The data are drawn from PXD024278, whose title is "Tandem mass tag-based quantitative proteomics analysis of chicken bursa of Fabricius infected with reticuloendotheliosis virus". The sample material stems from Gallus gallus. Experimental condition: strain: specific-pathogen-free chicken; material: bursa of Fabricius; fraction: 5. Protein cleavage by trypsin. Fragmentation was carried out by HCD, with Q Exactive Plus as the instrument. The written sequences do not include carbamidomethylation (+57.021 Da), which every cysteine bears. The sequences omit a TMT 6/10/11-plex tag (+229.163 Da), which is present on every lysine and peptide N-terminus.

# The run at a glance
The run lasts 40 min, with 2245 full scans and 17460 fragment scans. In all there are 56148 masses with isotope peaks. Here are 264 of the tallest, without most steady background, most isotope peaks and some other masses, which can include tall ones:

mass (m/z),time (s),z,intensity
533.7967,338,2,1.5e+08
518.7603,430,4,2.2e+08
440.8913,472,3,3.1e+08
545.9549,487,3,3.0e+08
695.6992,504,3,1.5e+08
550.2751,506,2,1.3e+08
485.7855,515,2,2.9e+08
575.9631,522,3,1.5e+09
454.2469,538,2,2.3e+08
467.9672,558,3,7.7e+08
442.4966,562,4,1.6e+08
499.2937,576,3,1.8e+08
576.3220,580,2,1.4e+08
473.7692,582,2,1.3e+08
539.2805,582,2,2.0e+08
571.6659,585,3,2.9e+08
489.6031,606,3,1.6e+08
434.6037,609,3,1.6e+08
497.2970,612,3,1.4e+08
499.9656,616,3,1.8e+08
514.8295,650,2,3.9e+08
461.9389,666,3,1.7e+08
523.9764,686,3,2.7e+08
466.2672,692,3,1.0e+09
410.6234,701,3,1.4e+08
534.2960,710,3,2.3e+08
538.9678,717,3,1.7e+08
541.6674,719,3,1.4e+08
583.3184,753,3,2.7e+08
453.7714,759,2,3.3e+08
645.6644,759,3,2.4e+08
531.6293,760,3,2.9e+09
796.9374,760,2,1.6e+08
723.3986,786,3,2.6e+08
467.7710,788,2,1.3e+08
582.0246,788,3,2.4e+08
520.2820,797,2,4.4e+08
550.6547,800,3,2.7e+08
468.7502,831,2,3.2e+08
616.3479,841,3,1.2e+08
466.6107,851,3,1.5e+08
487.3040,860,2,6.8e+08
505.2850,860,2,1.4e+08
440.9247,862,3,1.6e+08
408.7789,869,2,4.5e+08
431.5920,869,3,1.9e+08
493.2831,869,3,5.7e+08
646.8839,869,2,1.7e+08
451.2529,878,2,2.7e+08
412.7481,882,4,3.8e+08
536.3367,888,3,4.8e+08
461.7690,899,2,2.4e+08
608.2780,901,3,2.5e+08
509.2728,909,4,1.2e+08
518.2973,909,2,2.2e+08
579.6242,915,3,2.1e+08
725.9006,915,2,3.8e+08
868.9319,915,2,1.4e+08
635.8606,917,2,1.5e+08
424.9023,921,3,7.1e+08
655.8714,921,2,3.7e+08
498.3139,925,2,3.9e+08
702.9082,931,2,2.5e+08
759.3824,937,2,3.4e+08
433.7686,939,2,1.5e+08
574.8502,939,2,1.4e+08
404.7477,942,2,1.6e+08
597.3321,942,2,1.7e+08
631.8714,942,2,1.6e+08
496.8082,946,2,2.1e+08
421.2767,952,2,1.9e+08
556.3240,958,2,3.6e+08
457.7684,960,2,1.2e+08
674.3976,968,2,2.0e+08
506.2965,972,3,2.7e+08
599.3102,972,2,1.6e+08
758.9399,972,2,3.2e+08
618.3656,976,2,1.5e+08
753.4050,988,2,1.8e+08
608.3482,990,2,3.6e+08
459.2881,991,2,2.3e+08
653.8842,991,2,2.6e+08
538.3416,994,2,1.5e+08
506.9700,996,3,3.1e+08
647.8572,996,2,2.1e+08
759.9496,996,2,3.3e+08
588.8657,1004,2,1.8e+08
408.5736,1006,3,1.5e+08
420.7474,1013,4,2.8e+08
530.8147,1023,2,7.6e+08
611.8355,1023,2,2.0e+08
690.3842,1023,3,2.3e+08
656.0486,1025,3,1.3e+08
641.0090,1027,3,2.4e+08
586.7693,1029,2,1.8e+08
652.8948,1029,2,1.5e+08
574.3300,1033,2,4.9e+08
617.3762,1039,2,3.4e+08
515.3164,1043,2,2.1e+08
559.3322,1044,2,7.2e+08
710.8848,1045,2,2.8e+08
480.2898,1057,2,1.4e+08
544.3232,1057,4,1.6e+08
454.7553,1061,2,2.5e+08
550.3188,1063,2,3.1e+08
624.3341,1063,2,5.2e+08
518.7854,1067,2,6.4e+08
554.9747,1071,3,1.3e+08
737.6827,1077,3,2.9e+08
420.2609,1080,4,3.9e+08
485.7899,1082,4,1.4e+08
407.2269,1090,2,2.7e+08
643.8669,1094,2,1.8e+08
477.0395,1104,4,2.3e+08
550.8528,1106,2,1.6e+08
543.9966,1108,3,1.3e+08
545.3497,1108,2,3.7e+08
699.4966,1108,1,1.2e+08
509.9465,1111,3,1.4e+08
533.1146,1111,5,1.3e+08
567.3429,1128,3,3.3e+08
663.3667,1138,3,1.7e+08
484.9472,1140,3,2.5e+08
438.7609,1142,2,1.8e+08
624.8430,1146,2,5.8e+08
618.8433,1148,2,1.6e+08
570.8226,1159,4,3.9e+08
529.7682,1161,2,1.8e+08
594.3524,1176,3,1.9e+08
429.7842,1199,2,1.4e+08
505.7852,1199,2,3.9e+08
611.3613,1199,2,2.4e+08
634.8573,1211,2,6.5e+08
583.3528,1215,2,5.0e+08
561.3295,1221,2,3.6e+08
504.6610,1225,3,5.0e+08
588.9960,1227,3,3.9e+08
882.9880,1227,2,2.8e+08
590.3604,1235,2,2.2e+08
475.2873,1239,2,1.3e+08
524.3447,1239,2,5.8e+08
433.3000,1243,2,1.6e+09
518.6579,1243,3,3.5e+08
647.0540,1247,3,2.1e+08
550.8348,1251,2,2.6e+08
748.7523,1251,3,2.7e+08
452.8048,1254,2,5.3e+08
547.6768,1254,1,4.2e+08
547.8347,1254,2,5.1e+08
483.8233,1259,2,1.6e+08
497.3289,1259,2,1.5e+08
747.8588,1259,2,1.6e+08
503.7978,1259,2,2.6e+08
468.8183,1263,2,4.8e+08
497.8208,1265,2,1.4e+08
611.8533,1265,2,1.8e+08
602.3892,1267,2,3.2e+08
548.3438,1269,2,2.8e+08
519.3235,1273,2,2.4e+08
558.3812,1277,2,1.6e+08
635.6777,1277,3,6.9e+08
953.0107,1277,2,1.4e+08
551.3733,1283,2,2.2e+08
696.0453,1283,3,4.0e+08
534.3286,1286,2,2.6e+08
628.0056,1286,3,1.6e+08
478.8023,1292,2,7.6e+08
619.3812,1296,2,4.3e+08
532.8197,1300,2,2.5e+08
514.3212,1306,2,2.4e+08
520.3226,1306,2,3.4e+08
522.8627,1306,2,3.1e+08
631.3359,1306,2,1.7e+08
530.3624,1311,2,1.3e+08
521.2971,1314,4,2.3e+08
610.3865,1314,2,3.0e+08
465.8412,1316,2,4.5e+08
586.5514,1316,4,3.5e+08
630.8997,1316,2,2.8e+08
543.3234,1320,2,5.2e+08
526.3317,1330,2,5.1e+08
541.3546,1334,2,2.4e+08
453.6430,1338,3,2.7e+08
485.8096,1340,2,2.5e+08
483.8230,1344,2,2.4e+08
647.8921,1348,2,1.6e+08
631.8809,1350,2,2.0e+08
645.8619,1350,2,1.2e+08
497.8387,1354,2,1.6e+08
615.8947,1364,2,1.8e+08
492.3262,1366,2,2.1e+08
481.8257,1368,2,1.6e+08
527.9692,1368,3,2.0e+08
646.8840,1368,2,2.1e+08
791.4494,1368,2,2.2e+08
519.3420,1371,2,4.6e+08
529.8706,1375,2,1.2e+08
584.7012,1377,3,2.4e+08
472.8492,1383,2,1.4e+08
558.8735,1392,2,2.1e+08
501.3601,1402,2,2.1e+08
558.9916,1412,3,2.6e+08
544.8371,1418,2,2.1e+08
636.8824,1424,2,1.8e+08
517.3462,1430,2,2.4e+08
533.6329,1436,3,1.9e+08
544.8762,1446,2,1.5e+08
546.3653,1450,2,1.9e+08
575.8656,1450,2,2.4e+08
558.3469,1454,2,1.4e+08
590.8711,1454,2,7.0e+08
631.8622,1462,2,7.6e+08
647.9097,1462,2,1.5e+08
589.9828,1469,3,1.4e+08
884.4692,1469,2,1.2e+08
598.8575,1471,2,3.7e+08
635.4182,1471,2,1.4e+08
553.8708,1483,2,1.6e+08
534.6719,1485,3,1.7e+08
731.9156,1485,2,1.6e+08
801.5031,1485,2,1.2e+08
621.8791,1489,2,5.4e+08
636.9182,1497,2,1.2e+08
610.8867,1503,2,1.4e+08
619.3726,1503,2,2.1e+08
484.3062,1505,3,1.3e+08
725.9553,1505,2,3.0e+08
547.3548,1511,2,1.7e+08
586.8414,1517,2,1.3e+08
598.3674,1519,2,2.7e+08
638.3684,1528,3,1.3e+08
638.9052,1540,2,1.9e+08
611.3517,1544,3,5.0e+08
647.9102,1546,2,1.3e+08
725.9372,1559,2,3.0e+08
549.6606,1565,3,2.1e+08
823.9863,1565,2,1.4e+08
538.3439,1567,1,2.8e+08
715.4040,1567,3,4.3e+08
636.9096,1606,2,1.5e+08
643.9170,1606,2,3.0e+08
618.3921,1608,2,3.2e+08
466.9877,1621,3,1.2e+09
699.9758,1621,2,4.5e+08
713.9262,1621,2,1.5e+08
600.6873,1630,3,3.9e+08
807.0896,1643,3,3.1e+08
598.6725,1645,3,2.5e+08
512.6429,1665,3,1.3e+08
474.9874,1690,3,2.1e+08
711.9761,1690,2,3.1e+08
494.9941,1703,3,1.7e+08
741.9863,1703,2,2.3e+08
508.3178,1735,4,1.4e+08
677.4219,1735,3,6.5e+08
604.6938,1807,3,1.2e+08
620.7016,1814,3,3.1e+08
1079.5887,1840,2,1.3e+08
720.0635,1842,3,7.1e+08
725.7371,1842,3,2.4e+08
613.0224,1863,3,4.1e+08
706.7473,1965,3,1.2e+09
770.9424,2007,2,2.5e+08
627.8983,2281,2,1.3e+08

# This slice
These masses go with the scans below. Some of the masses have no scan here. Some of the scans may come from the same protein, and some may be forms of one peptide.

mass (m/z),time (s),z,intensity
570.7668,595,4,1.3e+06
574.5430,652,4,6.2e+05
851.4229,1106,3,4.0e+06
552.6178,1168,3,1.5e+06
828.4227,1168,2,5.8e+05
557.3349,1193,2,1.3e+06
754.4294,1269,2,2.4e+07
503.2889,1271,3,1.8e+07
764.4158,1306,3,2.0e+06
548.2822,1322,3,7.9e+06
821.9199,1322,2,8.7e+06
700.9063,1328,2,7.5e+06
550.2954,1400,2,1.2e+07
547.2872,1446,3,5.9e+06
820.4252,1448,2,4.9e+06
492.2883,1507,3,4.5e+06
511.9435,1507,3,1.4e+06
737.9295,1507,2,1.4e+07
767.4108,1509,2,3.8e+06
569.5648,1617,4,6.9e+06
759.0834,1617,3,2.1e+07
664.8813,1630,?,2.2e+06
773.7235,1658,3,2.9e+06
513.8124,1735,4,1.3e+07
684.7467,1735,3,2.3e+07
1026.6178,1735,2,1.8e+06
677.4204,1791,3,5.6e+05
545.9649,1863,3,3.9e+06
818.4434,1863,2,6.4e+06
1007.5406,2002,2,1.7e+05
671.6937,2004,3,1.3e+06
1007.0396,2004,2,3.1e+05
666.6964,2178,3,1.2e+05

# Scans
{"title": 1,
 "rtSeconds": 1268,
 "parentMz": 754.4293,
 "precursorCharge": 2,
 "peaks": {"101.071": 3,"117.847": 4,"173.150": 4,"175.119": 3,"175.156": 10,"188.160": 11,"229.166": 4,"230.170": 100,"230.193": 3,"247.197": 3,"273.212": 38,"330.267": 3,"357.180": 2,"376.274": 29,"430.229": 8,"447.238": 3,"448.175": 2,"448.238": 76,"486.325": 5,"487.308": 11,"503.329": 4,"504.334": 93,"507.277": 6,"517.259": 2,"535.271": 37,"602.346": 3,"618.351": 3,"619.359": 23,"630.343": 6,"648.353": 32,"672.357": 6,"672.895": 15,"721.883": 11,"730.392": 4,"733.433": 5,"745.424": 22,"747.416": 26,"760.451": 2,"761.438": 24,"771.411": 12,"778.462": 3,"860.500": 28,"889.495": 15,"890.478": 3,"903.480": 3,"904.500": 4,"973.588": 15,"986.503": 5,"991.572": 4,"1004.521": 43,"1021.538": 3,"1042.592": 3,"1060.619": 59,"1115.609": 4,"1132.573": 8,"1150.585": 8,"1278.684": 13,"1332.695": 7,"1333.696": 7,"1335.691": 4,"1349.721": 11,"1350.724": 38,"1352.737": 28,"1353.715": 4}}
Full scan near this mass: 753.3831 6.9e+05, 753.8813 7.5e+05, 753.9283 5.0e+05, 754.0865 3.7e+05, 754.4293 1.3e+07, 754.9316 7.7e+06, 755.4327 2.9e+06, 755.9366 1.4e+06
Peptide: W(+31.99)SLLQDQK
Match probability: 90%
Peak annotations: 101.071 is immonium Q, 230.170 is cleaved tag, 376.274 is y1, 448.238 is b1, 486.325 is y2-H2O, 487.308 is y2-NH3, 504.334 is y2, 507.277 is a2, 517.259 is b2-H2O, 535.271 is b2, 619.359 is y3, 630.343 is b3-H2O, 648.353 is b3, 730.392 is y4-NH3, 745.424 is prec-H2O++, 747.416 is y4, 761.438 is b4, 860.500 is y5, 889.495 is b5, 973.588 is y6, 986.503 is b6-H2O, 1004.521 is b6, 1060.619 is y7, 1132.573 is b7

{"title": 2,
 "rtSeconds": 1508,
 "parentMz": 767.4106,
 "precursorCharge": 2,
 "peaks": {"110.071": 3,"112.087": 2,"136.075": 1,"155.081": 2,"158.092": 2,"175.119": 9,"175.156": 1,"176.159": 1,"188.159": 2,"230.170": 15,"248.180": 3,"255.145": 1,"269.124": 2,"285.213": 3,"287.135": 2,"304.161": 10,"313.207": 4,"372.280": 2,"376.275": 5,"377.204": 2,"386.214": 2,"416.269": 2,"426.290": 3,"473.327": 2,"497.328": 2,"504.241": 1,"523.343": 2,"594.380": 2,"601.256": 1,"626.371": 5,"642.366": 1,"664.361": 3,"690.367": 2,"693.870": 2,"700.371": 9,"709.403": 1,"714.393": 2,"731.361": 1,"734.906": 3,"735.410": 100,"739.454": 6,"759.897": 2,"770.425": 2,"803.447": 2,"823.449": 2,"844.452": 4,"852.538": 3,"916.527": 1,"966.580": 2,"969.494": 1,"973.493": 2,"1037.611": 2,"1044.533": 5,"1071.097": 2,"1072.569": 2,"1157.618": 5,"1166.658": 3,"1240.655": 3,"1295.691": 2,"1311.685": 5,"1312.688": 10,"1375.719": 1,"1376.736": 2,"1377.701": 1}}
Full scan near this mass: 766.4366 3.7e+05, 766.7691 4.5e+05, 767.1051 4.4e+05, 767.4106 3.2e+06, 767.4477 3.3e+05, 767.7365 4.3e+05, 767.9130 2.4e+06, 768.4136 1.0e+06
Peptide: M(+15.99)LAELINAEER
Match probability: 99%
Peak annotations: 112.087 is immonium R-NH3, 158.092 is y1-NH3, 175.119 is y1, 230.170 is cleaved tag, 287.135 is y2-NH3, 304.161 is y2, 377.204 is b1, 426.290 is b2-CH4SO, 497.328 is b3-CH4SO, 504.241 is y4, 601.256 is y5-NH3, 626.371 is b4-CH4SO, 690.367 is b4, 731.361 is y6, 735.410 is prec-CH4SO++, 739.454 is b5-CH4SO, 803.447 is b5, 844.452 is y7, 852.538 is b6-CH4SO, 916.527 is b6, 966.580 is b7-CH4SO, 973.493 is y8, 1037.611 is b8-CH4SO, 1044.533 is y9, 1157.618 is y10, 1166.658 is b9-CH4SO

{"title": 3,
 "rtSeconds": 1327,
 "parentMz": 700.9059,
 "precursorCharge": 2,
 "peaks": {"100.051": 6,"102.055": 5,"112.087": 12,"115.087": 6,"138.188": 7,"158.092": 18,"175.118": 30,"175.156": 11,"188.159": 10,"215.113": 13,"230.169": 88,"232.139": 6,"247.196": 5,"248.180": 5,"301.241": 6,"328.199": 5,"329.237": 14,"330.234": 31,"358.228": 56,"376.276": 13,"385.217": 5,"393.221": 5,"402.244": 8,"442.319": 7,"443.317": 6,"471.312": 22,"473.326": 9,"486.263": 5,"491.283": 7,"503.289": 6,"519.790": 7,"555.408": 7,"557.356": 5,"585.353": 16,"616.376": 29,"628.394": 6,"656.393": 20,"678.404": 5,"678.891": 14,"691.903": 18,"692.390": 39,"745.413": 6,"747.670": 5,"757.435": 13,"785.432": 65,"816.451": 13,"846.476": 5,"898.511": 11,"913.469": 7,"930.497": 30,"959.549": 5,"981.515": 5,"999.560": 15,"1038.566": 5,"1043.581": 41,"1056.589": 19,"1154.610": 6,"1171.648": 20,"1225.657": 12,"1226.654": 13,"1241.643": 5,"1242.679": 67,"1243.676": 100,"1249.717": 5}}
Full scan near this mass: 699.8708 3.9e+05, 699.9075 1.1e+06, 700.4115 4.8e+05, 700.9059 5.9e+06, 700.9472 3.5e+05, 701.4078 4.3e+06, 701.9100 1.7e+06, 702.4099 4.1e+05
Peptide: QLNAELTGLGR
Match probability: 99%
Peak annotations: 102.055 is immonium E, 112.087 is immonium R-NH3, 158.092 is y1-NH3, 175.118 is y1, 215.113 is y2-NH3, 230.169 is cleaved tag, 232.139 is y2, 328.199 is y3-NH3, 330.234 is a1, 358.228 is b1, 385.217 is y4-NH3, 402.244 is y4, 443.317 is a2, 471.312 is b2, 486.263 is y5-NH3, 503.289 is y5, 557.356 is a3, 585.353 is b3, 616.376 is y6, 628.394 is a4, 656.393 is b4, 691.903 is prec-H2O++, 692.390 is prec-NH3++, 745.413 is y7, 757.435 is a5, 785.432 is b5, 816.451 is y8, 898.511 is b6, 913.469 is y9-NH3, 930.497 is y9, 999.560 is b7, 1038.566 is b8-H2O, 1043.581 is y10, 1056.589 is b8

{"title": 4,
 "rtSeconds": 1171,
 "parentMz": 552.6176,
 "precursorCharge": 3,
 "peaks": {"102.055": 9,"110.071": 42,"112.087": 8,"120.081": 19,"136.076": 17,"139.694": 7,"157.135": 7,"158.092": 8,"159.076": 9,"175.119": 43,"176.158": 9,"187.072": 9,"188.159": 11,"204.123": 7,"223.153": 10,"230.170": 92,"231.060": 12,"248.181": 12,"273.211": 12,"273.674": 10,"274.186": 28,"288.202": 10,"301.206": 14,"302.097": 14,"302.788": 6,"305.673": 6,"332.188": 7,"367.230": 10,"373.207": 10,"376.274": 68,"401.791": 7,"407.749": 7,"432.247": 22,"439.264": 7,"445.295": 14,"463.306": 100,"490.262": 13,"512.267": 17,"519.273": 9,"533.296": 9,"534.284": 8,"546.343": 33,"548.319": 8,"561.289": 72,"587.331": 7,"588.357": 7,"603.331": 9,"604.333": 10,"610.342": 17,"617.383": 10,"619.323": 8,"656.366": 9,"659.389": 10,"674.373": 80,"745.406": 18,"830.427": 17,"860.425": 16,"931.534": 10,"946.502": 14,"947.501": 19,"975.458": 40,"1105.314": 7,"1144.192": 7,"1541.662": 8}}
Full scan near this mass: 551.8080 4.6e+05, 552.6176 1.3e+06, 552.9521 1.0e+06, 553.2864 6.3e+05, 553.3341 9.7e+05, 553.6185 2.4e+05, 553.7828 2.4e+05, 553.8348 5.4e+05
Peptide: AMELADDAM(+15.99)SK
Match probability: 99%
Peak annotations: 102.055 is immonium E, 159.076 is int. AD-CO, 187.072 is int. AD, 223.153 is y2-H2O++, 230.170 is cleaved tag, 231.060 is int. DD, 273.211 is a1, 273.674 is y3-CH4SO++, 301.206 is b1, 302.097 is int. ADD, 305.673 is y3++, 332.188 is y4-H2O++, 376.274 is y1, 432.247 is b2, 445.295 is y2-H2O, 463.306 is y2, 533.296 is a3, 546.343 is y3-CH4SO, 561.289 is b3, 610.342 is y3, 617.383 is y4-CH4SO, 656.366 is b4-H2O, 674.373 is b4, 745.406 is b5, 860.425 is b6, 975.458 is b7

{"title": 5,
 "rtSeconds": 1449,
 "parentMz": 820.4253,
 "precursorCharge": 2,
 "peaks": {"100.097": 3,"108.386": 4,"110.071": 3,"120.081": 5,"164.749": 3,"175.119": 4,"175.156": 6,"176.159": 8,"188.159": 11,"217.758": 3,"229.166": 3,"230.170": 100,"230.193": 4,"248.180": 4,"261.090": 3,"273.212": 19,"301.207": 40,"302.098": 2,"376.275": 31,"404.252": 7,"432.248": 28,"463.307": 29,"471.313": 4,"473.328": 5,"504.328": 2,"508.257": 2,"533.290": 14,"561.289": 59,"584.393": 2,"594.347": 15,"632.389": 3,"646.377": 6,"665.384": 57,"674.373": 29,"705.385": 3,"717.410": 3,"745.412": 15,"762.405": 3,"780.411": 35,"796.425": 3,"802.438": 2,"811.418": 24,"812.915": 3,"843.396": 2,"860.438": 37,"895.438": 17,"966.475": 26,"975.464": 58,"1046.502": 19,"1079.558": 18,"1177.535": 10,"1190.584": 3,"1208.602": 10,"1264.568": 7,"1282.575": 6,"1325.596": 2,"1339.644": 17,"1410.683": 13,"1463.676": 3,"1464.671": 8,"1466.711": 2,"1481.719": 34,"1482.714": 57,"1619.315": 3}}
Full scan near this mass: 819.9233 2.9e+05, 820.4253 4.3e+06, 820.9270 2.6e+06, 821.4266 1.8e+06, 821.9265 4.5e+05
Against scan 4, this peptide measures about 15.99 Da lighter. Recurring here: scan 4's b2, b3, b4, b5, b6, b7, y1 and y2. Shifted by that mass: scan 4's y3 to 594.347.
Peptide: AMELADDAMSK
Match probability: 99%
Peak annotations: 230.170 is cleaved tag, 261.090 is int. ME, 273.212 is a1, 301.207 is b1, 302.098 is int. ADD, 376.275 is y1, 404.252 is a2, 432.248 is b2, 463.307 is y2, 533.290 is a3, 561.289 is b3, 594.347 is y3, 646.377 is a4, 665.384 is y4, 674.373 is b4, 745.412 is b5, 762.405 is y5-H2O, 780.411 is y5, 811.418 is prec-H2O++, 860.438 is b6, 895.438 is y6, 966.475 is y7, 975.464 is b7, 1046.502 is b8, 1079.558 is y8, 1177.535 is b9, 1190.584 is y9-H2O, 1208.602 is y9, 1264.568 is b10, 1339.644 is y10

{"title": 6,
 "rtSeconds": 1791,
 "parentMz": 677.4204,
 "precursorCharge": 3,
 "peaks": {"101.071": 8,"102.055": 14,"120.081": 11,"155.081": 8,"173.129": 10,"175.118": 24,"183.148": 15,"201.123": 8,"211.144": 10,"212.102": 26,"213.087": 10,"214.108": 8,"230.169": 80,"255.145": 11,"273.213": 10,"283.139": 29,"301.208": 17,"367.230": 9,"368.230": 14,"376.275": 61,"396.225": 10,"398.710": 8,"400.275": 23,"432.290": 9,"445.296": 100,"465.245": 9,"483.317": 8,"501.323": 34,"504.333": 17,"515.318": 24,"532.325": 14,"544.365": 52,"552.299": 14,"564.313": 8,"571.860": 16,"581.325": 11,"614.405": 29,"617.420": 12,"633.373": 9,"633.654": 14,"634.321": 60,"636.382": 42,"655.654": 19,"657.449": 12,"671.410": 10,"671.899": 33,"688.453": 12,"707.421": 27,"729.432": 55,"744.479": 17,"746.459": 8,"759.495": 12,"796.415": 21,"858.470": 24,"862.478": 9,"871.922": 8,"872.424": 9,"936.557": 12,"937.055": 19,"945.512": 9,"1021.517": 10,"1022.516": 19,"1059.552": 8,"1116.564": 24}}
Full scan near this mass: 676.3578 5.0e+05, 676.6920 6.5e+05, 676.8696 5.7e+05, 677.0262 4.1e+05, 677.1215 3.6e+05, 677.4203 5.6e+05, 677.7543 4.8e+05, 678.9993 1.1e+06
Peptide: AKLEELEAALQK
Match probability: 99%
Peak annotations: 101.071 is immonium Q, 102.055 is immonium E, 230.169 is cleaved tag, 273.213 is a1, 301.208 is b1, 376.275 is y1, 504.333 is y2, 515.318 is b5++, 571.860 is b6++, 617.420 is y3, 636.382 is b7++, 671.410 is prec-H2O+++, 671.899 is b8++, 688.453 is y4, 707.421 is b9++, 729.432 is int. KLEE, 759.495 is y5

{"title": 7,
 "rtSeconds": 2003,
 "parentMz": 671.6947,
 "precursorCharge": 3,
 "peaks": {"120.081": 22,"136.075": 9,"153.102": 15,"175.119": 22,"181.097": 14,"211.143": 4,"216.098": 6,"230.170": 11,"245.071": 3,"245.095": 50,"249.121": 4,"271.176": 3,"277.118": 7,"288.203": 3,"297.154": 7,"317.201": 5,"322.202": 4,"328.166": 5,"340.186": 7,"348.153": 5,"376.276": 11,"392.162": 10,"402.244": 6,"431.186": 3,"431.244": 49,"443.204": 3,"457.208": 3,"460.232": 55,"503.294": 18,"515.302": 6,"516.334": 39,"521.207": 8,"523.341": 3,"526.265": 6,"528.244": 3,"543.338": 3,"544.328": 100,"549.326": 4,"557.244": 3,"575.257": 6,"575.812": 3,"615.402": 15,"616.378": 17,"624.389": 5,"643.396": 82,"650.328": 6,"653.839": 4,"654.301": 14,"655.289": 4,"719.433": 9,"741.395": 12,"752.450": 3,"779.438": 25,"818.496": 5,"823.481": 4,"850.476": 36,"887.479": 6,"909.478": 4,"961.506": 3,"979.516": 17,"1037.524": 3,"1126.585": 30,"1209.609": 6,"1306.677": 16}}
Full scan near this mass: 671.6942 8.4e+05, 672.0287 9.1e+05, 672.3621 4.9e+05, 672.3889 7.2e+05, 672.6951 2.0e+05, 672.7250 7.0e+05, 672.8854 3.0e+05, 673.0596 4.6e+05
Peptide: SNIVPM(+15.99)FEAYITNLR
Match probability: 99%
Peak annotations: 120.081 is immonium F, 136.075 is immonium Y, 175.119 is y1, 216.098 is int. TN, 230.170 is cleaved tag, 245.095 is int. PM(+15.99), 249.121 is int. FE-CO, 271.176 is y2-NH3, 277.118 is int. FE, 288.203 is y2, 317.201 is b1, 348.153 is int. FEA, 392.162 is int. PM(+15.99)F, 402.244 is y3, 431.244 is b2, 503.294 is y4, 516.334 is a3, 521.207 is int. PM(+15.99)FE, 544.328 is b3, 615.402 is a4, 616.378 is y5, 643.396 is b4, 779.438 is y6, 823.481 is b6-CH4SO, 850.476 is y7, 887.479 is b6, 961.506 is y8-H2O, 979.516 is y8, 1126.585 is y9, 1306.677 is y11-CH4SO

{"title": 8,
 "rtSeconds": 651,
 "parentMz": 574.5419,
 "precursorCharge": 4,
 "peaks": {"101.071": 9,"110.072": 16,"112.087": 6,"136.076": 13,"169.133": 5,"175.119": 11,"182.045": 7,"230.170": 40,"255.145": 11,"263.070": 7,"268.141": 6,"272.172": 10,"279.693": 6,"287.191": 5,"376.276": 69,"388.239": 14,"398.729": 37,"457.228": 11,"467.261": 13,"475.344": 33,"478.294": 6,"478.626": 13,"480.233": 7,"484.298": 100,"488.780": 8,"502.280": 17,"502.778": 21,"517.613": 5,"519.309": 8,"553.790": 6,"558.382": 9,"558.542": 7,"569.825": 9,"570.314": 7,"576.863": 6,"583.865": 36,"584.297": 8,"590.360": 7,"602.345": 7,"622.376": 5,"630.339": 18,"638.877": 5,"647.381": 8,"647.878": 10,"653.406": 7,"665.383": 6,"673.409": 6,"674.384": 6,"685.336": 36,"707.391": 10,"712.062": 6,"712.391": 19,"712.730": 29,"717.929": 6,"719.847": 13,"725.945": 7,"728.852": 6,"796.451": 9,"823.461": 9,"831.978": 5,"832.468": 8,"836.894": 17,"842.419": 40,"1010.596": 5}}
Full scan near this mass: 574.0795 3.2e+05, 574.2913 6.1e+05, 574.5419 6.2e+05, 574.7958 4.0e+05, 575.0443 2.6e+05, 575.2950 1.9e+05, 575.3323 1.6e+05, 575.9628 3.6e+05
Peptide: TRPPDHAYSDSTDM(+15.99)VK via the M+1 peak
Match probability: 99%
Peak annotations: 110.072 is immonium H, 112.087 is immonium R-NH3, 136.076 is immonium Y, 230.170 is cleaved tag, 376.276 is y1, 398.729 is b5++, 457.228 is b10+++, 467.261 is b6++, 475.344 is y2, 502.778 is b7++, 558.382 is y3-CH4SO, 622.376 is y3, 673.409 is y4-CH4SO, 685.336 is b10++, 719.847 is b11-H2O++, 728.852 is b11++, 796.451 is b5, 836.894 is b13++

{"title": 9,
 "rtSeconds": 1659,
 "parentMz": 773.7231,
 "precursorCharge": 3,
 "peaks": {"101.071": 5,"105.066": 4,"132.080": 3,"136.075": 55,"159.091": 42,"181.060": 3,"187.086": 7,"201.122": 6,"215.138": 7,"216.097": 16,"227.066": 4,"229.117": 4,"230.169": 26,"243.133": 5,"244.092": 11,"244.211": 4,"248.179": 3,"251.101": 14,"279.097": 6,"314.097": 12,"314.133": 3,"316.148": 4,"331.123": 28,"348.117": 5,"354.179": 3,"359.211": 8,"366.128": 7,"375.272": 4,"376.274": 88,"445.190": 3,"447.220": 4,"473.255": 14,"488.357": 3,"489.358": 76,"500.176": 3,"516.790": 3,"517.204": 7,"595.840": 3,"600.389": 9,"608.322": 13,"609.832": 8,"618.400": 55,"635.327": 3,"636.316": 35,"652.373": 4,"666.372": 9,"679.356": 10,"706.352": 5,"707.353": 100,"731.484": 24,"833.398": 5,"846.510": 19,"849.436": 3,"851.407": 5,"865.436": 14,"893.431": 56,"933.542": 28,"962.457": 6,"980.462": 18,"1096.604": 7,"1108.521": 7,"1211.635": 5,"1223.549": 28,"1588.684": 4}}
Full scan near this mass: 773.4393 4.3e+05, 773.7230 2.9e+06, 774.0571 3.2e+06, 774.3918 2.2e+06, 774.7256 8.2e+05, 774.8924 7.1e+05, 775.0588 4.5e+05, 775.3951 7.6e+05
Peptide: ENYAWSQDYSDLEIK
Match probability: 99%
Peak annotations: 101.071 is immonium Q, 136.075 is immonium Y, 159.091 is immonium W, 201.122 is int. DL-CO, 215.138 is int. LE-CO, 216.097 is int. SQ, 229.117 is int. DL, 230.169 is cleaved tag, 243.133 is int. LE, 244.092 is int. QD, 251.101 is int. YS, 279.097 is int. DY, 316.148 is int. SDL, 331.123 is int. SQD, 348.117 is int. DYS-H2O, 359.211 is b1, 366.128 is int. DYS, 376.274 is y1, 445.190 is int. SDLE, 473.255 is b2, 489.358 is y2, 517.204 is int. WSQD, 600.389 is y3-H2O, 608.322 is a3, 618.400 is y3, 636.316 is b3, 679.356 is a4, 707.353 is b4, 731.484 is y4, 846.510 is y5, 865.436 is a5, 893.431 is b5, 933.542 is y6, 962.457 is b6-H2O, 980.462 is b6, 1096.604 is y7, 1108.521 is b7, 1211.635 is y8, 1223.549 is b8

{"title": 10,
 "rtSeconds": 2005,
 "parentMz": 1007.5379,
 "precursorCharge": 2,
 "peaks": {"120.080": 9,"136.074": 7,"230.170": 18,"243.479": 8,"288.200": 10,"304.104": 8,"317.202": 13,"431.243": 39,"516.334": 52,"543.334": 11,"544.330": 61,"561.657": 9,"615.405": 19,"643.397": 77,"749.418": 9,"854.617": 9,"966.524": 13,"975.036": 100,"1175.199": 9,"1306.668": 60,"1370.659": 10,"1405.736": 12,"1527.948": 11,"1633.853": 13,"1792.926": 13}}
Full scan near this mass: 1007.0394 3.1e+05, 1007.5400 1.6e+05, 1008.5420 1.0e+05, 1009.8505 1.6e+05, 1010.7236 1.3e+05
Peptide: SNIVPM(+15.99)FEAYITNLR via the M+1 peak
Match probability: 70%
Could also be: something unlisted - 30%
Peak annotations: 120.080 is immonium F, 136.074 is immonium Y, 230.170 is cleaved tag, 288.200 is y2, 317.202 is b1, 431.243 is b2, 516.334 is a3, 544.330 is b3, 615.405 is a4, 643.397 is b4, 975.036 is prec-CH4SO++, 1306.668 is y11-CH4SO, 1370.659 is y11, 1405.736 is y12-CH4SO

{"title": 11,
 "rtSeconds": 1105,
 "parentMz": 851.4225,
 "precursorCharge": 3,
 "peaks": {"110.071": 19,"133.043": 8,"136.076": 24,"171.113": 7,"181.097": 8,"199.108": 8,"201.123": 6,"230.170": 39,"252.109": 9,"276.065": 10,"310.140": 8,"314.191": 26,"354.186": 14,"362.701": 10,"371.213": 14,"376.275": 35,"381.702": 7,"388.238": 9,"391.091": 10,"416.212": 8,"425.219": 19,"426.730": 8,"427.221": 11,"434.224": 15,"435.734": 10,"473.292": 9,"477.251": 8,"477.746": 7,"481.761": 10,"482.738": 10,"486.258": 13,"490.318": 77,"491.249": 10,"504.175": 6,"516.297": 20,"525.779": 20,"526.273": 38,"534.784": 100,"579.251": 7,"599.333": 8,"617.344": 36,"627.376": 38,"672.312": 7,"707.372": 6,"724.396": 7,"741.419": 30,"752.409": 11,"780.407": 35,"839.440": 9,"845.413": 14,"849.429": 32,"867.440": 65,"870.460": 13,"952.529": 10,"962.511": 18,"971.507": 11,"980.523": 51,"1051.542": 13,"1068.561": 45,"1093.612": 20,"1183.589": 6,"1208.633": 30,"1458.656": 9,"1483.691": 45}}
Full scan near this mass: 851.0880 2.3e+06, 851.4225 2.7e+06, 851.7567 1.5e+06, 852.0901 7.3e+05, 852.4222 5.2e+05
Peptide: GTQTYSIIDCDPTENHNK via the M+1 peak
Match probability: 99%
Peak annotations: 110.071 is immonium H, 133.043 is immonium C(cam), 136.076 is immonium Y, 171.113 is int. PT-CO, 181.097 is int. PT-H2O, 199.108 is int. PT, 201.123 is int. SI, 230.170 is cleaved tag, 252.109 is int. NH, 276.065 is int. DC, 314.191 is y3++, 362.701 is y4-NH3++, 371.213 is y4++, 376.275 is y1, 388.238 is b2, 391.091 is int. DCD, 426.730 is y5-H2O++, 427.221 is y5-NH3++, 435.734 is y5++, 473.292 is y2-NH3, 477.251 is y6-H2O++, 477.746 is y6-NH3++, 486.258 is y6++, 490.318 is y2, 504.175 is int. IDCD, 516.297 is b3, 525.779 is y7-H2O++, 526.273 is y7-NH3++, 534.784 is y7++, 579.251 is int. PTENH, 599.333 is b4-H2O, 617.344 is b4, 627.376 is y3, 672.312 is y9++, 724.396 is y4-NH3, 741.419 is y4, 752.409 is a5, 780.407 is b5, 839.440 is a6, 845.413 is prec-NH3+++, 849.429 is b6-H2O, 867.440 is b6, 870.460 is y5, 952.529 is a7, 962.511 is b7-H2O, 971.507 is y6, 980.523 is b7, 1051.542 is y7-NH3, 1068.561 is y7, 1093.612 is b8, 1183.589 is y8, 1208.633 is b9, 1458.656 is y10, 1483.691 is b11

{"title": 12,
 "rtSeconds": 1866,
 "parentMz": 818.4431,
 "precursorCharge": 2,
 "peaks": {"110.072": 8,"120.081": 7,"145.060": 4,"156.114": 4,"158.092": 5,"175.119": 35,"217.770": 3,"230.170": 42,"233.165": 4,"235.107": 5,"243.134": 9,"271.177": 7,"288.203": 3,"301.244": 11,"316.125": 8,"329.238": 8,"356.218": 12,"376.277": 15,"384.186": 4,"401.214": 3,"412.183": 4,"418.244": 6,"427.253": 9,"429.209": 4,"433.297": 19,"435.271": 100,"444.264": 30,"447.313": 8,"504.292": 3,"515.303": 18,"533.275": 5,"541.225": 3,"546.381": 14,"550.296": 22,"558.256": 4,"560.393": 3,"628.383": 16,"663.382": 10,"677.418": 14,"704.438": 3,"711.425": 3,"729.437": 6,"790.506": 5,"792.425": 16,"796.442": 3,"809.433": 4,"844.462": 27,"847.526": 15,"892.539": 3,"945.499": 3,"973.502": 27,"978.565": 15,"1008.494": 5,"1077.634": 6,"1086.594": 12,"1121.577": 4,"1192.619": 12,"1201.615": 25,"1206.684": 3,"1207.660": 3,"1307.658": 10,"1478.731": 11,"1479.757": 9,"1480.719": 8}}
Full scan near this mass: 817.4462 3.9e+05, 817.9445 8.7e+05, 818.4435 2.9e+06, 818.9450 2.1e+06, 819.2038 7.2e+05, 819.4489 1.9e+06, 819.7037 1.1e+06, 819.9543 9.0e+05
Peptide: VDALTDEIN(+0.98)FLR
Match probability: 85%
Could also be: VDALTDELN(+0.98)FLR - 10%
I/L variants: identical fragment masses.
Peak annotations (top candidate): 120.081 is immonium F, 158.092 is y1-NH3, 175.119 is y1, 230.170 is cleaved tag, 243.134 is int. EI, 271.177 is y2-NH3, 288.203 is y2, 301.244 is a1, 329.238 is b1, 418.244 is y3-NH3, 435.271 is y3, 444.264 is b2, 515.303 is b3, 533.275 is y4-NH3, 550.296 is y4, 628.383 is b4, 663.382 is y5, 711.425 is b5-H2O, 729.437 is b5, 792.425 is y6, 809.433 is prec-H2O++, 844.462 is b6, 973.502 is b7, 1008.494 is y8, 1086.594 is b8, 1121.577 is y9, 1192.619 is y10, 1201.615 is b9, 1307.658 is y11

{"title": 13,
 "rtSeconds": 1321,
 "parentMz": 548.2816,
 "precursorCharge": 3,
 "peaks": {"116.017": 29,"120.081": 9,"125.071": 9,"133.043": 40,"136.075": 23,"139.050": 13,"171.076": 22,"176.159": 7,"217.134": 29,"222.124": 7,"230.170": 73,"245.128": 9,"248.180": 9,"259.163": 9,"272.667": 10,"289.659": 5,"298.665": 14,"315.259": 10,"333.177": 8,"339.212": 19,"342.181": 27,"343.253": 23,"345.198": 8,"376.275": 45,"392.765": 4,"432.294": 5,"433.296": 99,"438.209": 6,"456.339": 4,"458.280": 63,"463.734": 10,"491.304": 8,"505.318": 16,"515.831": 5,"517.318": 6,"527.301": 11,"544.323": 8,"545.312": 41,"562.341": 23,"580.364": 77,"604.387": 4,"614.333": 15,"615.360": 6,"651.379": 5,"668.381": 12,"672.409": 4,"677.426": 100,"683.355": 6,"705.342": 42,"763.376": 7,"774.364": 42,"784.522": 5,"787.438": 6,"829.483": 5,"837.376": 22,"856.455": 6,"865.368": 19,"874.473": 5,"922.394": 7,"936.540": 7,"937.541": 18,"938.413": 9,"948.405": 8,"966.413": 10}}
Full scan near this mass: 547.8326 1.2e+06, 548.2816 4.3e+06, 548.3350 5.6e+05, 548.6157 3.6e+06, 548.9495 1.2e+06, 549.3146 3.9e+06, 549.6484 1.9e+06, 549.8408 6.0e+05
Peptide: IDSCCTPFGK
Match probability: 99%
Peak annotations: 120.081 is immonium F, 133.043 is immonium C(cam), 217.134 is int. PF-CO, 230.170 is cleaved tag, 245.128 is int. PF, 315.259 is a1, 339.212 is y4++, 343.253 is b1, 376.275 is y1, 433.296 is y2, 458.280 is b2, 517.318 is a3, 527.301 is b3-H2O, 545.312 is b3, 580.364 is y3, 705.342 is b4, 837.376 is a5, 865.368 is b5, 948.405 is b6-H2O, 966.413 is b6

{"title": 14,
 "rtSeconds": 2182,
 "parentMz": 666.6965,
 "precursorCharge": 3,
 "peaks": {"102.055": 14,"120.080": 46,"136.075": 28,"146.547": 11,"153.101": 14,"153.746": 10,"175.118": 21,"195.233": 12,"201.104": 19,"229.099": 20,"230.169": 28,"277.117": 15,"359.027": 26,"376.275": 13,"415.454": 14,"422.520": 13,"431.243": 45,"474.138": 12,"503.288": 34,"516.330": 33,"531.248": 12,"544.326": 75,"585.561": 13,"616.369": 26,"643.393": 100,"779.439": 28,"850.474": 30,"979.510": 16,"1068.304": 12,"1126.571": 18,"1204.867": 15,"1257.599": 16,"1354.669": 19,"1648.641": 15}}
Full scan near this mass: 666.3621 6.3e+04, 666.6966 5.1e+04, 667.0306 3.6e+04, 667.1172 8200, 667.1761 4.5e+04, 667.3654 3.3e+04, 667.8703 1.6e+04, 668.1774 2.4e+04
Peptide: SNIVPMFEAYITNLR via the M+1 peak
Match probability: 99%
Peak annotations: 102.055 is immonium E, 120.080 is immonium F, 136.075 is immonium Y, 175.118 is y1, 201.104 is int. PM-CO, 229.099 is int. PM, 230.169 is cleaved tag, 277.117 is int. FE, 431.243 is b2, 503.288 is y4, 516.330 is a3, 544.326 is b3, 616.369 is y5, 643.393 is b4, 779.439 is y6, 850.474 is y7, 979.510 is y8, 1126.571 is y9, 1354.669 is y11

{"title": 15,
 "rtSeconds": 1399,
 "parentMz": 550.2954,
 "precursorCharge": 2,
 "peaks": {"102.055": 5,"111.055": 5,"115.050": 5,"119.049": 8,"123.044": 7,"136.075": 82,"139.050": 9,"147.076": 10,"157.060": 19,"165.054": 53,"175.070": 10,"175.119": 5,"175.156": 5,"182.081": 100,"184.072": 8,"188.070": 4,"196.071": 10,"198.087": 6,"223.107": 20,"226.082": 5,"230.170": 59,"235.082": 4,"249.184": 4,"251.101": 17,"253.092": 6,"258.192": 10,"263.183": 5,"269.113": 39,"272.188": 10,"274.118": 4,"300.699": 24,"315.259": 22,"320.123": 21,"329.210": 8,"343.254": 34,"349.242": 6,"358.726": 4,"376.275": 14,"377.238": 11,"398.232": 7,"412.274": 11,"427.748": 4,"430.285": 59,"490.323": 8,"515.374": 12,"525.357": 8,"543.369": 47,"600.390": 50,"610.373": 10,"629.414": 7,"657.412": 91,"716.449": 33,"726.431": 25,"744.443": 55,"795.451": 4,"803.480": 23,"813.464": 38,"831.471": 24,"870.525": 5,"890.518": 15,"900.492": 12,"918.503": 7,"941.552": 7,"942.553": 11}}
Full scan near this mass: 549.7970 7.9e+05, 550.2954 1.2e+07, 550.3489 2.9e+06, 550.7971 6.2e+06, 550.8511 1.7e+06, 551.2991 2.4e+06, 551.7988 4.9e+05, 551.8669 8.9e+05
Peptide: ISLGGSSSY
Match probability: 99%
Peak annotations: 115.050 is int. GG, 136.075 is immonium Y, 147.076 is int. SS-CO, 157.060 is int. SS-H2O, 175.070 is int. SS, 182.081 is y1, 230.170 is cleaved tag, 251.101 is y2-H2O, 269.113 is y2, 315.259 is a1, 343.254 is b1, 412.274 is b2-H2O, 430.285 is b2, 515.374 is a3, 525.357 is b3-H2O, 543.369 is b3, 600.390 is b4, 629.414 is a5, 657.412 is b5, 716.449 is a6, 726.431 is b6-H2O, 744.443 is b6, 803.480 is a7, 813.464 is b7-H2O, 831.471 is b7, 890.518 is a8, 900.492 is b8-H2O, 918.503 is b8

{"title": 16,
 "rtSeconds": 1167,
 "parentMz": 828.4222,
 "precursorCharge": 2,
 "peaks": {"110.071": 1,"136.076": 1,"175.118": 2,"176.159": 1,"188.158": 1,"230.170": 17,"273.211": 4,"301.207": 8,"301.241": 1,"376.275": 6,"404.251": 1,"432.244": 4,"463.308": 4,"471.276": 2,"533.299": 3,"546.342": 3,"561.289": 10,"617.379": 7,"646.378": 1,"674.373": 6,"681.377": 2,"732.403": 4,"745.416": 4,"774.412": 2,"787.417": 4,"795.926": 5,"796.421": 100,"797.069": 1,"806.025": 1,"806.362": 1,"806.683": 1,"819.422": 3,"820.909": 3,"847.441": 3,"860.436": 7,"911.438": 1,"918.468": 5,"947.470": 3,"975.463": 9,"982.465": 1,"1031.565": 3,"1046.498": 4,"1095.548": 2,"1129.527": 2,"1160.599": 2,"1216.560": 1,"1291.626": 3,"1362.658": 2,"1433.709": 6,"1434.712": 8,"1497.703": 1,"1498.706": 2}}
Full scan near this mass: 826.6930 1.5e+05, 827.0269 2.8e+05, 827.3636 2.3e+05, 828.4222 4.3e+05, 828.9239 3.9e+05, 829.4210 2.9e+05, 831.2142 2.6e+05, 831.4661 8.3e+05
The same neutral mass as scan 4, in a different charge state and at about the same time. Recurring here: that scan's b2, b3, b4, b5, b6, b7, y1 and y2.
Peptide: AMELADDAM(+15.99)SK
Match probability: 99%
Peak annotations: 230.170 is cleaved tag, 273.211 is a1, 301.207 is b1, 376.275 is y1, 404.251 is a2, 432.244 is b2, 463.308 is y2, 533.299 is a3, 546.342 is y3-CH4SO, 561.289 is b3, 617.379 is y4-CH4SO, 646.378 is a4, 674.373 is b4, 681.377 is y4, 732.403 is y5-CH4SO, 745.416 is b5, 796.421 is prec-CH4SO++, 819.422 is prec-H2O++, 860.436 is b6, 911.438 is y6, 918.468 is y7-CH4SO, 947.470 is a7, 975.463 is b7, 982.465 is y7, 1046.498 is b8, 1095.548 is y8, 1160.599 is y9-CH4SO

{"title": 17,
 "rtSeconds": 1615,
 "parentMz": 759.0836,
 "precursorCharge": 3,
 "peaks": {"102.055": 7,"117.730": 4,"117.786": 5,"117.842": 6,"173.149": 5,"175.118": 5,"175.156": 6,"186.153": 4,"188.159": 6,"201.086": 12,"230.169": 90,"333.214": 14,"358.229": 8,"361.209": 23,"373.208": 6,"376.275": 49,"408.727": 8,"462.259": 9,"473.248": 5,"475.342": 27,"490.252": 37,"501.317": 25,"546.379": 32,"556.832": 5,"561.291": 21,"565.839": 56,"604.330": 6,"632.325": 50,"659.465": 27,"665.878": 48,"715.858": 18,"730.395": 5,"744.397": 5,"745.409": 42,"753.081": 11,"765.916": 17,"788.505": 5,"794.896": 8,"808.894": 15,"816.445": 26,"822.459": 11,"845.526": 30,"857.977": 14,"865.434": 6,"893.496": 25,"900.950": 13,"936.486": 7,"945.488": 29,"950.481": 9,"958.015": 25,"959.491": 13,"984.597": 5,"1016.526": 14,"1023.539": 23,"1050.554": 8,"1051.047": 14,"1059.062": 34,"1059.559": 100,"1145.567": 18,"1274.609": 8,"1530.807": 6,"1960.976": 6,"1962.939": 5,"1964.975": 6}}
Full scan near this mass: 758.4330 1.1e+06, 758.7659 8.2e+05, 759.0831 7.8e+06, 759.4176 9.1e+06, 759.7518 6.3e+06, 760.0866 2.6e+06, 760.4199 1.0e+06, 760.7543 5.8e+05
Peptide: MEAAIAEAEERGELAVK
Match probability: 99%
Peak annotations: 102.055 is immonium E, 201.086 is int. EA, 230.169 is cleaved tag, 333.214 is a1, 361.209 is b1, 376.275 is y1, 462.259 is a2, 475.342 is y2, 490.252 is b2, 501.317 is y7++, 546.379 is y3, 556.832 is y8-H2O++, 561.291 is b3, 565.839 is y8++, 604.330 is a4, 632.325 is b4, 659.465 is y4, 665.878 is y10++, 715.858 is b11++, 730.395 is y11++, 745.409 is b5, 753.081 is prec-H2O+++, 765.916 is y12++, 788.505 is y5, 808.894 is b13++, 816.445 is b6, 822.459 is y13++, 845.526 is y6, 857.977 is y14++, 865.434 is b14++, 893.496 is y15++, 900.950 is b15++, 945.488 is b7, 950.481 is b16++, 958.015 is y16++, 984.597 is y7-NH3, 1016.526 is b8, 1145.567 is b9, 1274.609 is b10

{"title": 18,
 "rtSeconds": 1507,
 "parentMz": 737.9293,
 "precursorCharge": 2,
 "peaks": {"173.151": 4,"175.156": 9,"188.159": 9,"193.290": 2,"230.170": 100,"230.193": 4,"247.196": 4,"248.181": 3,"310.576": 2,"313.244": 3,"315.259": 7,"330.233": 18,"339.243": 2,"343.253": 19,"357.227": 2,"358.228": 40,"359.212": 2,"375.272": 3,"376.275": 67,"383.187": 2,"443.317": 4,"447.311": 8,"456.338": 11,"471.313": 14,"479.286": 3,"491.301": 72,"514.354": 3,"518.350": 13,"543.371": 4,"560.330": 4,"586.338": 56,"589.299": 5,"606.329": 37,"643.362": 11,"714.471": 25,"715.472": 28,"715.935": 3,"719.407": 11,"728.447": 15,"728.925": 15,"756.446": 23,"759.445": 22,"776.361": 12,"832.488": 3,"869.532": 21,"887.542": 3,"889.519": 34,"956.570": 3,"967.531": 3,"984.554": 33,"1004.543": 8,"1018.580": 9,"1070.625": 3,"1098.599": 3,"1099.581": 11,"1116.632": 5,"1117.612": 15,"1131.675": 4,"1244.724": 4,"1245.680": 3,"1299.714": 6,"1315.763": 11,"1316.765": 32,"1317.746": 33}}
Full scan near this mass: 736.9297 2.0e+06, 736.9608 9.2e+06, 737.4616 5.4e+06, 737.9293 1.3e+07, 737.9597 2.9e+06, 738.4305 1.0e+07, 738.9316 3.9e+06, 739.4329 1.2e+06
Peptide: QLDGLLN(+0.98)DK
Match probability: 99%
Peak annotations: 230.170 is cleaved tag, 330.233 is a1, 358.228 is b1, 376.275 is y1, 443.317 is a2, 471.313 is b2, 491.301 is y2, 586.338 is b3, 589.299 is y3-NH3, 606.329 is y3, 643.362 is b4, 719.407 is y4, 728.447 is a5, 728.925 is prec-H2O++, 756.446 is b5, 832.488 is y5, 869.532 is b6, 889.519 is y6, 967.531 is b7-NH3, 984.554 is b7, 1004.543 is y7, 1099.581 is b8

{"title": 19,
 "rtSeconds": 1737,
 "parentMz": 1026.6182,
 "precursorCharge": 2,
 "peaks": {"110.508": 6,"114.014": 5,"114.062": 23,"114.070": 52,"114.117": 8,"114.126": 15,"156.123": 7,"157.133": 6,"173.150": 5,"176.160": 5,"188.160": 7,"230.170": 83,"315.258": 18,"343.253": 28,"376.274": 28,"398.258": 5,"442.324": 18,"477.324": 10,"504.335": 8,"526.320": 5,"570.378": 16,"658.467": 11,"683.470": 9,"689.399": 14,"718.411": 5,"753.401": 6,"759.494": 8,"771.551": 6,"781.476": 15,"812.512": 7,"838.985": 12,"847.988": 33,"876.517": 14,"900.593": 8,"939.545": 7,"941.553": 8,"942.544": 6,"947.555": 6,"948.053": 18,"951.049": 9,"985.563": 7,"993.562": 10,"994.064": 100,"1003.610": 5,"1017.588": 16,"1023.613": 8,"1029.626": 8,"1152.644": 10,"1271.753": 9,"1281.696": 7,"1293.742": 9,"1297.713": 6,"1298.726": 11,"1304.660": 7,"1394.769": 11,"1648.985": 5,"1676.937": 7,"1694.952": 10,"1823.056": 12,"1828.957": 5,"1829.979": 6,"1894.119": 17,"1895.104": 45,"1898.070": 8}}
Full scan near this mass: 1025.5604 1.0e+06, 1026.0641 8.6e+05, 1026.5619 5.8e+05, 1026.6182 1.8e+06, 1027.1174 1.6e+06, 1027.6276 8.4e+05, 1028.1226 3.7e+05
Against scan 6, the neutral mass is about 21.98 Da heavier. Recurring here: that scan's y1, y2 and y5. Moved by the same mass, divided by the ion's charge: that scan's b9++ to 718.411.
Peptide: AKLEELEAALQK and a sodium ion in place of a proton (+21.982 Da), position not fixed by the fragments
Match probability: 90%
Peak annotations: 230.170 is cleaved tag, 376.274 is y1, 504.335 is y2, 658.467 is b2, 718.411 is b9++, 759.494 is y5, 771.551 is b3, 838.985 is b11++, 876.517 is y11++, 900.593 is b4, 1023.613 is y7, 1029.626 is b5, 1152.644 is y8, 1281.696 is y9, 1293.742 is b7, 1394.769 is y10

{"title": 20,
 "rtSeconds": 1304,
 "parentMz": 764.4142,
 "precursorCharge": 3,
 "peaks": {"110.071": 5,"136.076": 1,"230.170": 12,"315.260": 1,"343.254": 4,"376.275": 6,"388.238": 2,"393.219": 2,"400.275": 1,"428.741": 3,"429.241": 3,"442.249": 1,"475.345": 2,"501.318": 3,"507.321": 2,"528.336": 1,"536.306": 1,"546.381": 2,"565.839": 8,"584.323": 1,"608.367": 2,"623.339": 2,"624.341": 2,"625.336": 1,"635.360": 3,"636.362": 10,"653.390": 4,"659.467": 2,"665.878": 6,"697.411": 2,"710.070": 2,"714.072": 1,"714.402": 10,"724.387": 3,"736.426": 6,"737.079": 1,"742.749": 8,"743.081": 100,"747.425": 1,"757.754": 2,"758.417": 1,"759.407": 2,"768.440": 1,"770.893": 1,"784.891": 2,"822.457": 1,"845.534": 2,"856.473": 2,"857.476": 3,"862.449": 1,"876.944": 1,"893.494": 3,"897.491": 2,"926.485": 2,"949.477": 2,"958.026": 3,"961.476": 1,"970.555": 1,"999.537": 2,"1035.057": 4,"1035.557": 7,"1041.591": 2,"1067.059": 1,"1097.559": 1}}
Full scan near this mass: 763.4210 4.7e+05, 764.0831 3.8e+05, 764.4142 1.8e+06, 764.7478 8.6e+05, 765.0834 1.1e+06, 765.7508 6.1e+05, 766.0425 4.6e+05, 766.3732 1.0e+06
Relative to scan 17, this peptide measures about 15.99 Da heavier. The peaks in common include scan 17's y4, y6, y7++, y8++, y10++, y13++, y15++ and y16++. Moved by the same mass: scan 17's b7 to 961.476.
Peptide: M(+15.99)EAAIAEAEERGELAVK
Match probability: 90%
Peak annotations: 230.170 is cleaved tag, 376.275 is y1, 442.249 is b2-CH4SO, 475.345 is y2, 501.318 is y7++, 546.381 is y3, 565.839 is y8++, 584.323 is b4-CH4SO, 659.467 is y4, 665.878 is y10++, 697.411 is b5-CH4SO, 743.081 is prec-CH4SO+++, 758.417 is prec-H2O+++, 768.440 is b6-CH4SO, 822.457 is y13++, 845.534 is y6, 893.494 is y15++, 897.491 is b7-CH4SO, 949.477 is b16-H2O++, 958.026 is y16++, 961.476 is b7, 1097.559 is b9-CH4SO

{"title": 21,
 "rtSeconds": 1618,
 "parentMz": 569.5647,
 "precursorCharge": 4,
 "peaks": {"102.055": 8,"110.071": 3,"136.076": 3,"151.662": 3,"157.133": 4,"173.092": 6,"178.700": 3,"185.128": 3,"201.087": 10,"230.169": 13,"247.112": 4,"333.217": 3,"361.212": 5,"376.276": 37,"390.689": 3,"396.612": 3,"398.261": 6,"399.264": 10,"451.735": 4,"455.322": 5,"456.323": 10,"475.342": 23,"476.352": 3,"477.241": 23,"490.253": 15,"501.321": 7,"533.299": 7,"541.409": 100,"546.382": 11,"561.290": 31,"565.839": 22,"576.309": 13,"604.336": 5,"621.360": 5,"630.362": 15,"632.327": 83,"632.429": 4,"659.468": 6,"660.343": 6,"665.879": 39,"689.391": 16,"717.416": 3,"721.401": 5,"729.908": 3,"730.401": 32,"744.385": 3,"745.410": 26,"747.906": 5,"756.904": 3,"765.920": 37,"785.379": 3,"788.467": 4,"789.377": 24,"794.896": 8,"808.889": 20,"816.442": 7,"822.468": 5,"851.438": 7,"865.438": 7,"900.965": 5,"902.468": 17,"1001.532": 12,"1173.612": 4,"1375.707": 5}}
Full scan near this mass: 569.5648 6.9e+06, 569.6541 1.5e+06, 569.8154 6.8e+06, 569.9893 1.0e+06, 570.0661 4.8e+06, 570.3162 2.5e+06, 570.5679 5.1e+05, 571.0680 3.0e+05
Same neutral mass as scan 17, at another charge and at about the same time. Recurring here: scan 17's y3, y4, y7++, y8++, y10++, y11++, y12++ and y13++.
Peptide: MEAAIAEAEERGELAVK
Match probability: 99%
Peak annotations: 102.055 is immonium E, 157.133 is int. AI-CO, 173.092 is int. EA-CO, 185.128 is int. AI, 201.087 is int. EA, 230.169 is cleaved tag, 333.217 is a1, 361.212 is b1, 376.276 is y1, 475.342 is y2, 490.253 is b2, 501.321 is y7++, 533.299 is a3, 546.382 is y3, 561.290 is b3, 565.839 is y8++, 604.336 is a4, 621.360 is y9-H2O++, 630.362 is y9++, 632.327 is b4, 659.468 is y4, 665.879 is y10++, 717.416 is a5, 721.401 is y11-H2O++, 730.401 is y11++, 745.410 is b5, 756.904 is y12-H2O++, 765.920 is y12++, 808.889 is b13++, 816.442 is b6, 822.468 is y13++, 865.438 is b14++, 900.965 is b15++

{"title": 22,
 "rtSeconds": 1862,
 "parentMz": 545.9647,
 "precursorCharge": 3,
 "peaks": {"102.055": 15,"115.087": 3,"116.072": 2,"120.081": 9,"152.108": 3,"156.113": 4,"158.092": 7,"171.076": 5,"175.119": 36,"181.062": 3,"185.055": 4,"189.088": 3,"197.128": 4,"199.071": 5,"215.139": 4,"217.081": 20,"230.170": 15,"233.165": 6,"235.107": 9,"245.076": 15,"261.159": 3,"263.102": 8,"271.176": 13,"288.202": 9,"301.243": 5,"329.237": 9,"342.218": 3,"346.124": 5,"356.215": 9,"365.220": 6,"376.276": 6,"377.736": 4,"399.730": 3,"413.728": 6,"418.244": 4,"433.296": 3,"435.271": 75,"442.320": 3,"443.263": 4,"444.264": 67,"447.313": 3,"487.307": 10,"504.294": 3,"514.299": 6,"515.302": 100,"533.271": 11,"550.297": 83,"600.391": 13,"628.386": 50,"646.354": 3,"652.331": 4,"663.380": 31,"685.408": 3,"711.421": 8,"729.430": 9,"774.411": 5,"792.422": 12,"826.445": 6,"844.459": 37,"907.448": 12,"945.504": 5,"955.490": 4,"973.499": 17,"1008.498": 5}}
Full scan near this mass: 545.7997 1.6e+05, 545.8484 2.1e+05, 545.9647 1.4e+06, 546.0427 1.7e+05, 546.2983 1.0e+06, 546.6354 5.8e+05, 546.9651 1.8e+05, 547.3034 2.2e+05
The same neutral mass as scan 12, in a different charge state and at about the same time. Shared peaks include scan 12's b7, y1, y2, y3, y4, y5, y6 and y8.
Peptide: VDALTDEIN(+0.98)FLR
Match probability: 85%
Could also be: VDALTDELN(+0.98)FLR - 10%
I/L variants: identical fragment masses.
Peak annotations (top candidate): 102.055 is immonium E, 120.081 is immonium F, 158.092 is y1-NH3, 175.119 is y1, 189.088 is int. TD-CO, 197.128 is int. LT-H2O, 199.071 is int. TD-H2O, 215.139 is int. LT, 217.081 is int. TD, 230.170 is cleaved tag, 233.165 is int. FL-CO, 235.107 is int. N(+0.98)F-CO, 245.076 is int. DE, 261.159 is int. FL, 263.102 is int. N(+0.98)F, 271.176 is y2-NH3, 288.202 is y2, 301.243 is a1, 329.237 is b1, 346.124 is int. TDE, 418.244 is y3-NH3, 435.271 is y3, 444.264 is b2, 487.307 is a3, 515.302 is b3, 533.271 is y4-NH3, 550.297 is y4, 600.391 is a4, 628.386 is b4, 646.354 is y5-NH3, 663.380 is y5, 711.421 is b5-H2O, 729.430 is b5, 774.411 is y6-H2O, 792.422 is y6, 826.445 is b6-H2O, 844.459 is b6, 907.448 is y7, 945.504 is a7, 955.490 is b7-H2O, 973.499 is b7, 1008.498 is y8

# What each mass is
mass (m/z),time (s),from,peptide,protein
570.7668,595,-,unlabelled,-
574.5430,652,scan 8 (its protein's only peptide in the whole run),TRPPDHAYSDSTDM(+15.99)VK via the M+1 peak,CWF19L1 (rests on one peptide)
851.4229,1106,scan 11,GTQTYSIIDCDPTENHNK via the M+1 peak,MSH6
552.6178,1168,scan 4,AMELADDAM(+15.99)SK,MSH6
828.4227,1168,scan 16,AMELADDAM(+15.99)SK,MSH6
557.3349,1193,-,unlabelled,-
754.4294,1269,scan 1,W(+31.99)SLLQDQK,"Keratin, type II cytoskeletal cochleal (O93532) (or a close relative)"
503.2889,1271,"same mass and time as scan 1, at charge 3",W(+31.99)SLLQDQK,"Keratin, type II cytoskeletal cochleal (O93532) (or a close relative)"
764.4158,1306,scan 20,M(+15.99)EAAIAEAEERGELAVK,"Keratin, type II cytoskeletal cochleal (O93532) (or a close relative)"
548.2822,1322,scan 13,IDSCCTPFGK,MSH6
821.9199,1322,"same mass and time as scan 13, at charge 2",IDSCCTPFGK,MSH6
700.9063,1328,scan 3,QLNAELTGLGR,RLTPR
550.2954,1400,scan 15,ISLGGSSSY,"Keratin, type II cytoskeletal cochleal (O93532) (or a close relative)"
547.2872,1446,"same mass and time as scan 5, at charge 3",AMELADDAMSK,MSH6
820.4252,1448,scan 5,AMELADDAMSK,MSH6
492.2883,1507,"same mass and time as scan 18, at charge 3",QLDGLLN(+0.98)DK,"Keratin, type II cytoskeletal cochleal (O93532) (or a close relative)"
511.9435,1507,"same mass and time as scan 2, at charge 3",M(+15.99)LAELINAEER,MSH6
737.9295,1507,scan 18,QLDGLLN(+0.98)DK,"Keratin, type II cytoskeletal cochleal (O93532) (or a close relative)"
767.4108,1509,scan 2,M(+15.99)LAELINAEER,MSH6
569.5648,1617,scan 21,MEAAIAEAEERGELAVK,"Keratin, type II cytoskeletal cochleal (O93532) (or a close relative)"
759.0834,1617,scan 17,MEAAIAEAEERGELAVK,"Keratin, type II cytoskeletal cochleal (O93532) (or a close relative)"
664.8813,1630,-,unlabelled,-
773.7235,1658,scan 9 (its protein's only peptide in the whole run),ENYAWSQDYSDLEIK,NUDCD3 (rests on one peptide)
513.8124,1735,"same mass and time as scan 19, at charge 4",AKLEELEAALQK + a sodium ion in place of a proton (+21.982 Da) (site open),"Keratin, type II cytoskeletal cochleal (O93532) (or a close relative)"
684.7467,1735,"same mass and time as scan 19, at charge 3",AKLEELEAALQK + a sodium ion in place of a proton (+21.982 Da) (site open),"Keratin, type II cytoskeletal cochleal (O93532) (or a close relative)"
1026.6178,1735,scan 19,"AKLEELEAALQK and a sodium ion in place of a proton (+21.982 Da), position not fixed by the fragments","Keratin, type II cytoskeletal cochleal (O93532) (or a close relative)"
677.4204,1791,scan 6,AKLEELEAALQK,"Keratin, type II cytoskeletal cochleal (O93532) (or a close relative)"
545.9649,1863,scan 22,VDALTDEIN(+0.98)FLR,"Keratin, type II cytoskeletal cochleal (O93532) (or a close relative)"
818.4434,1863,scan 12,VDALTDEIN(+0.98)FLR,"Keratin, type II cytoskeletal cochleal (O93532) (or a close relative)"
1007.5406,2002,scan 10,SNIVPM(+15.99)FEAYITNLR via the M+1 peak (uncertain),"Keratin, type II cytoskeletal cochleal (O93532) (or a close relative), if the peptide is right"
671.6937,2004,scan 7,SNIVPM(+15.99)FEAYITNLR,"Keratin, type II cytoskeletal cochleal (O93532) (or a close relative)"
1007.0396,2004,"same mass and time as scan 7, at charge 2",SNIVPM(+15.99)FEAYITNLR,"Keratin, type II cytoskeletal cochleal (O93532) (or a close relative)"
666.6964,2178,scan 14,SNIVPMFEAYITNLR via the M+1 peak,"Keratin, type II cytoskeletal cochleal (O93532) (or a close relative)"

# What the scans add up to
- Scans 1, 6, 7, 12, 14, 15, 17, 18, 19, 20, 21 and 22: 7 peptides of Keratin, type II cytoskeletal cochleal (O93532). These scans cover residues 55-63, 146-153, 157-171, 173-181, 237-248, 354-370 and 374-385 of its 492 residues. Scan 10 may belong here too.
- Scans 2, 4, 5, 11, 13 and 16: 4 peptides of DNA mismatch repair protein Msh6 (MSH6, E1BYJ2). These scans cover residues 151-161, 499-516, 739-748 and 991-1001 of its 1337 residues.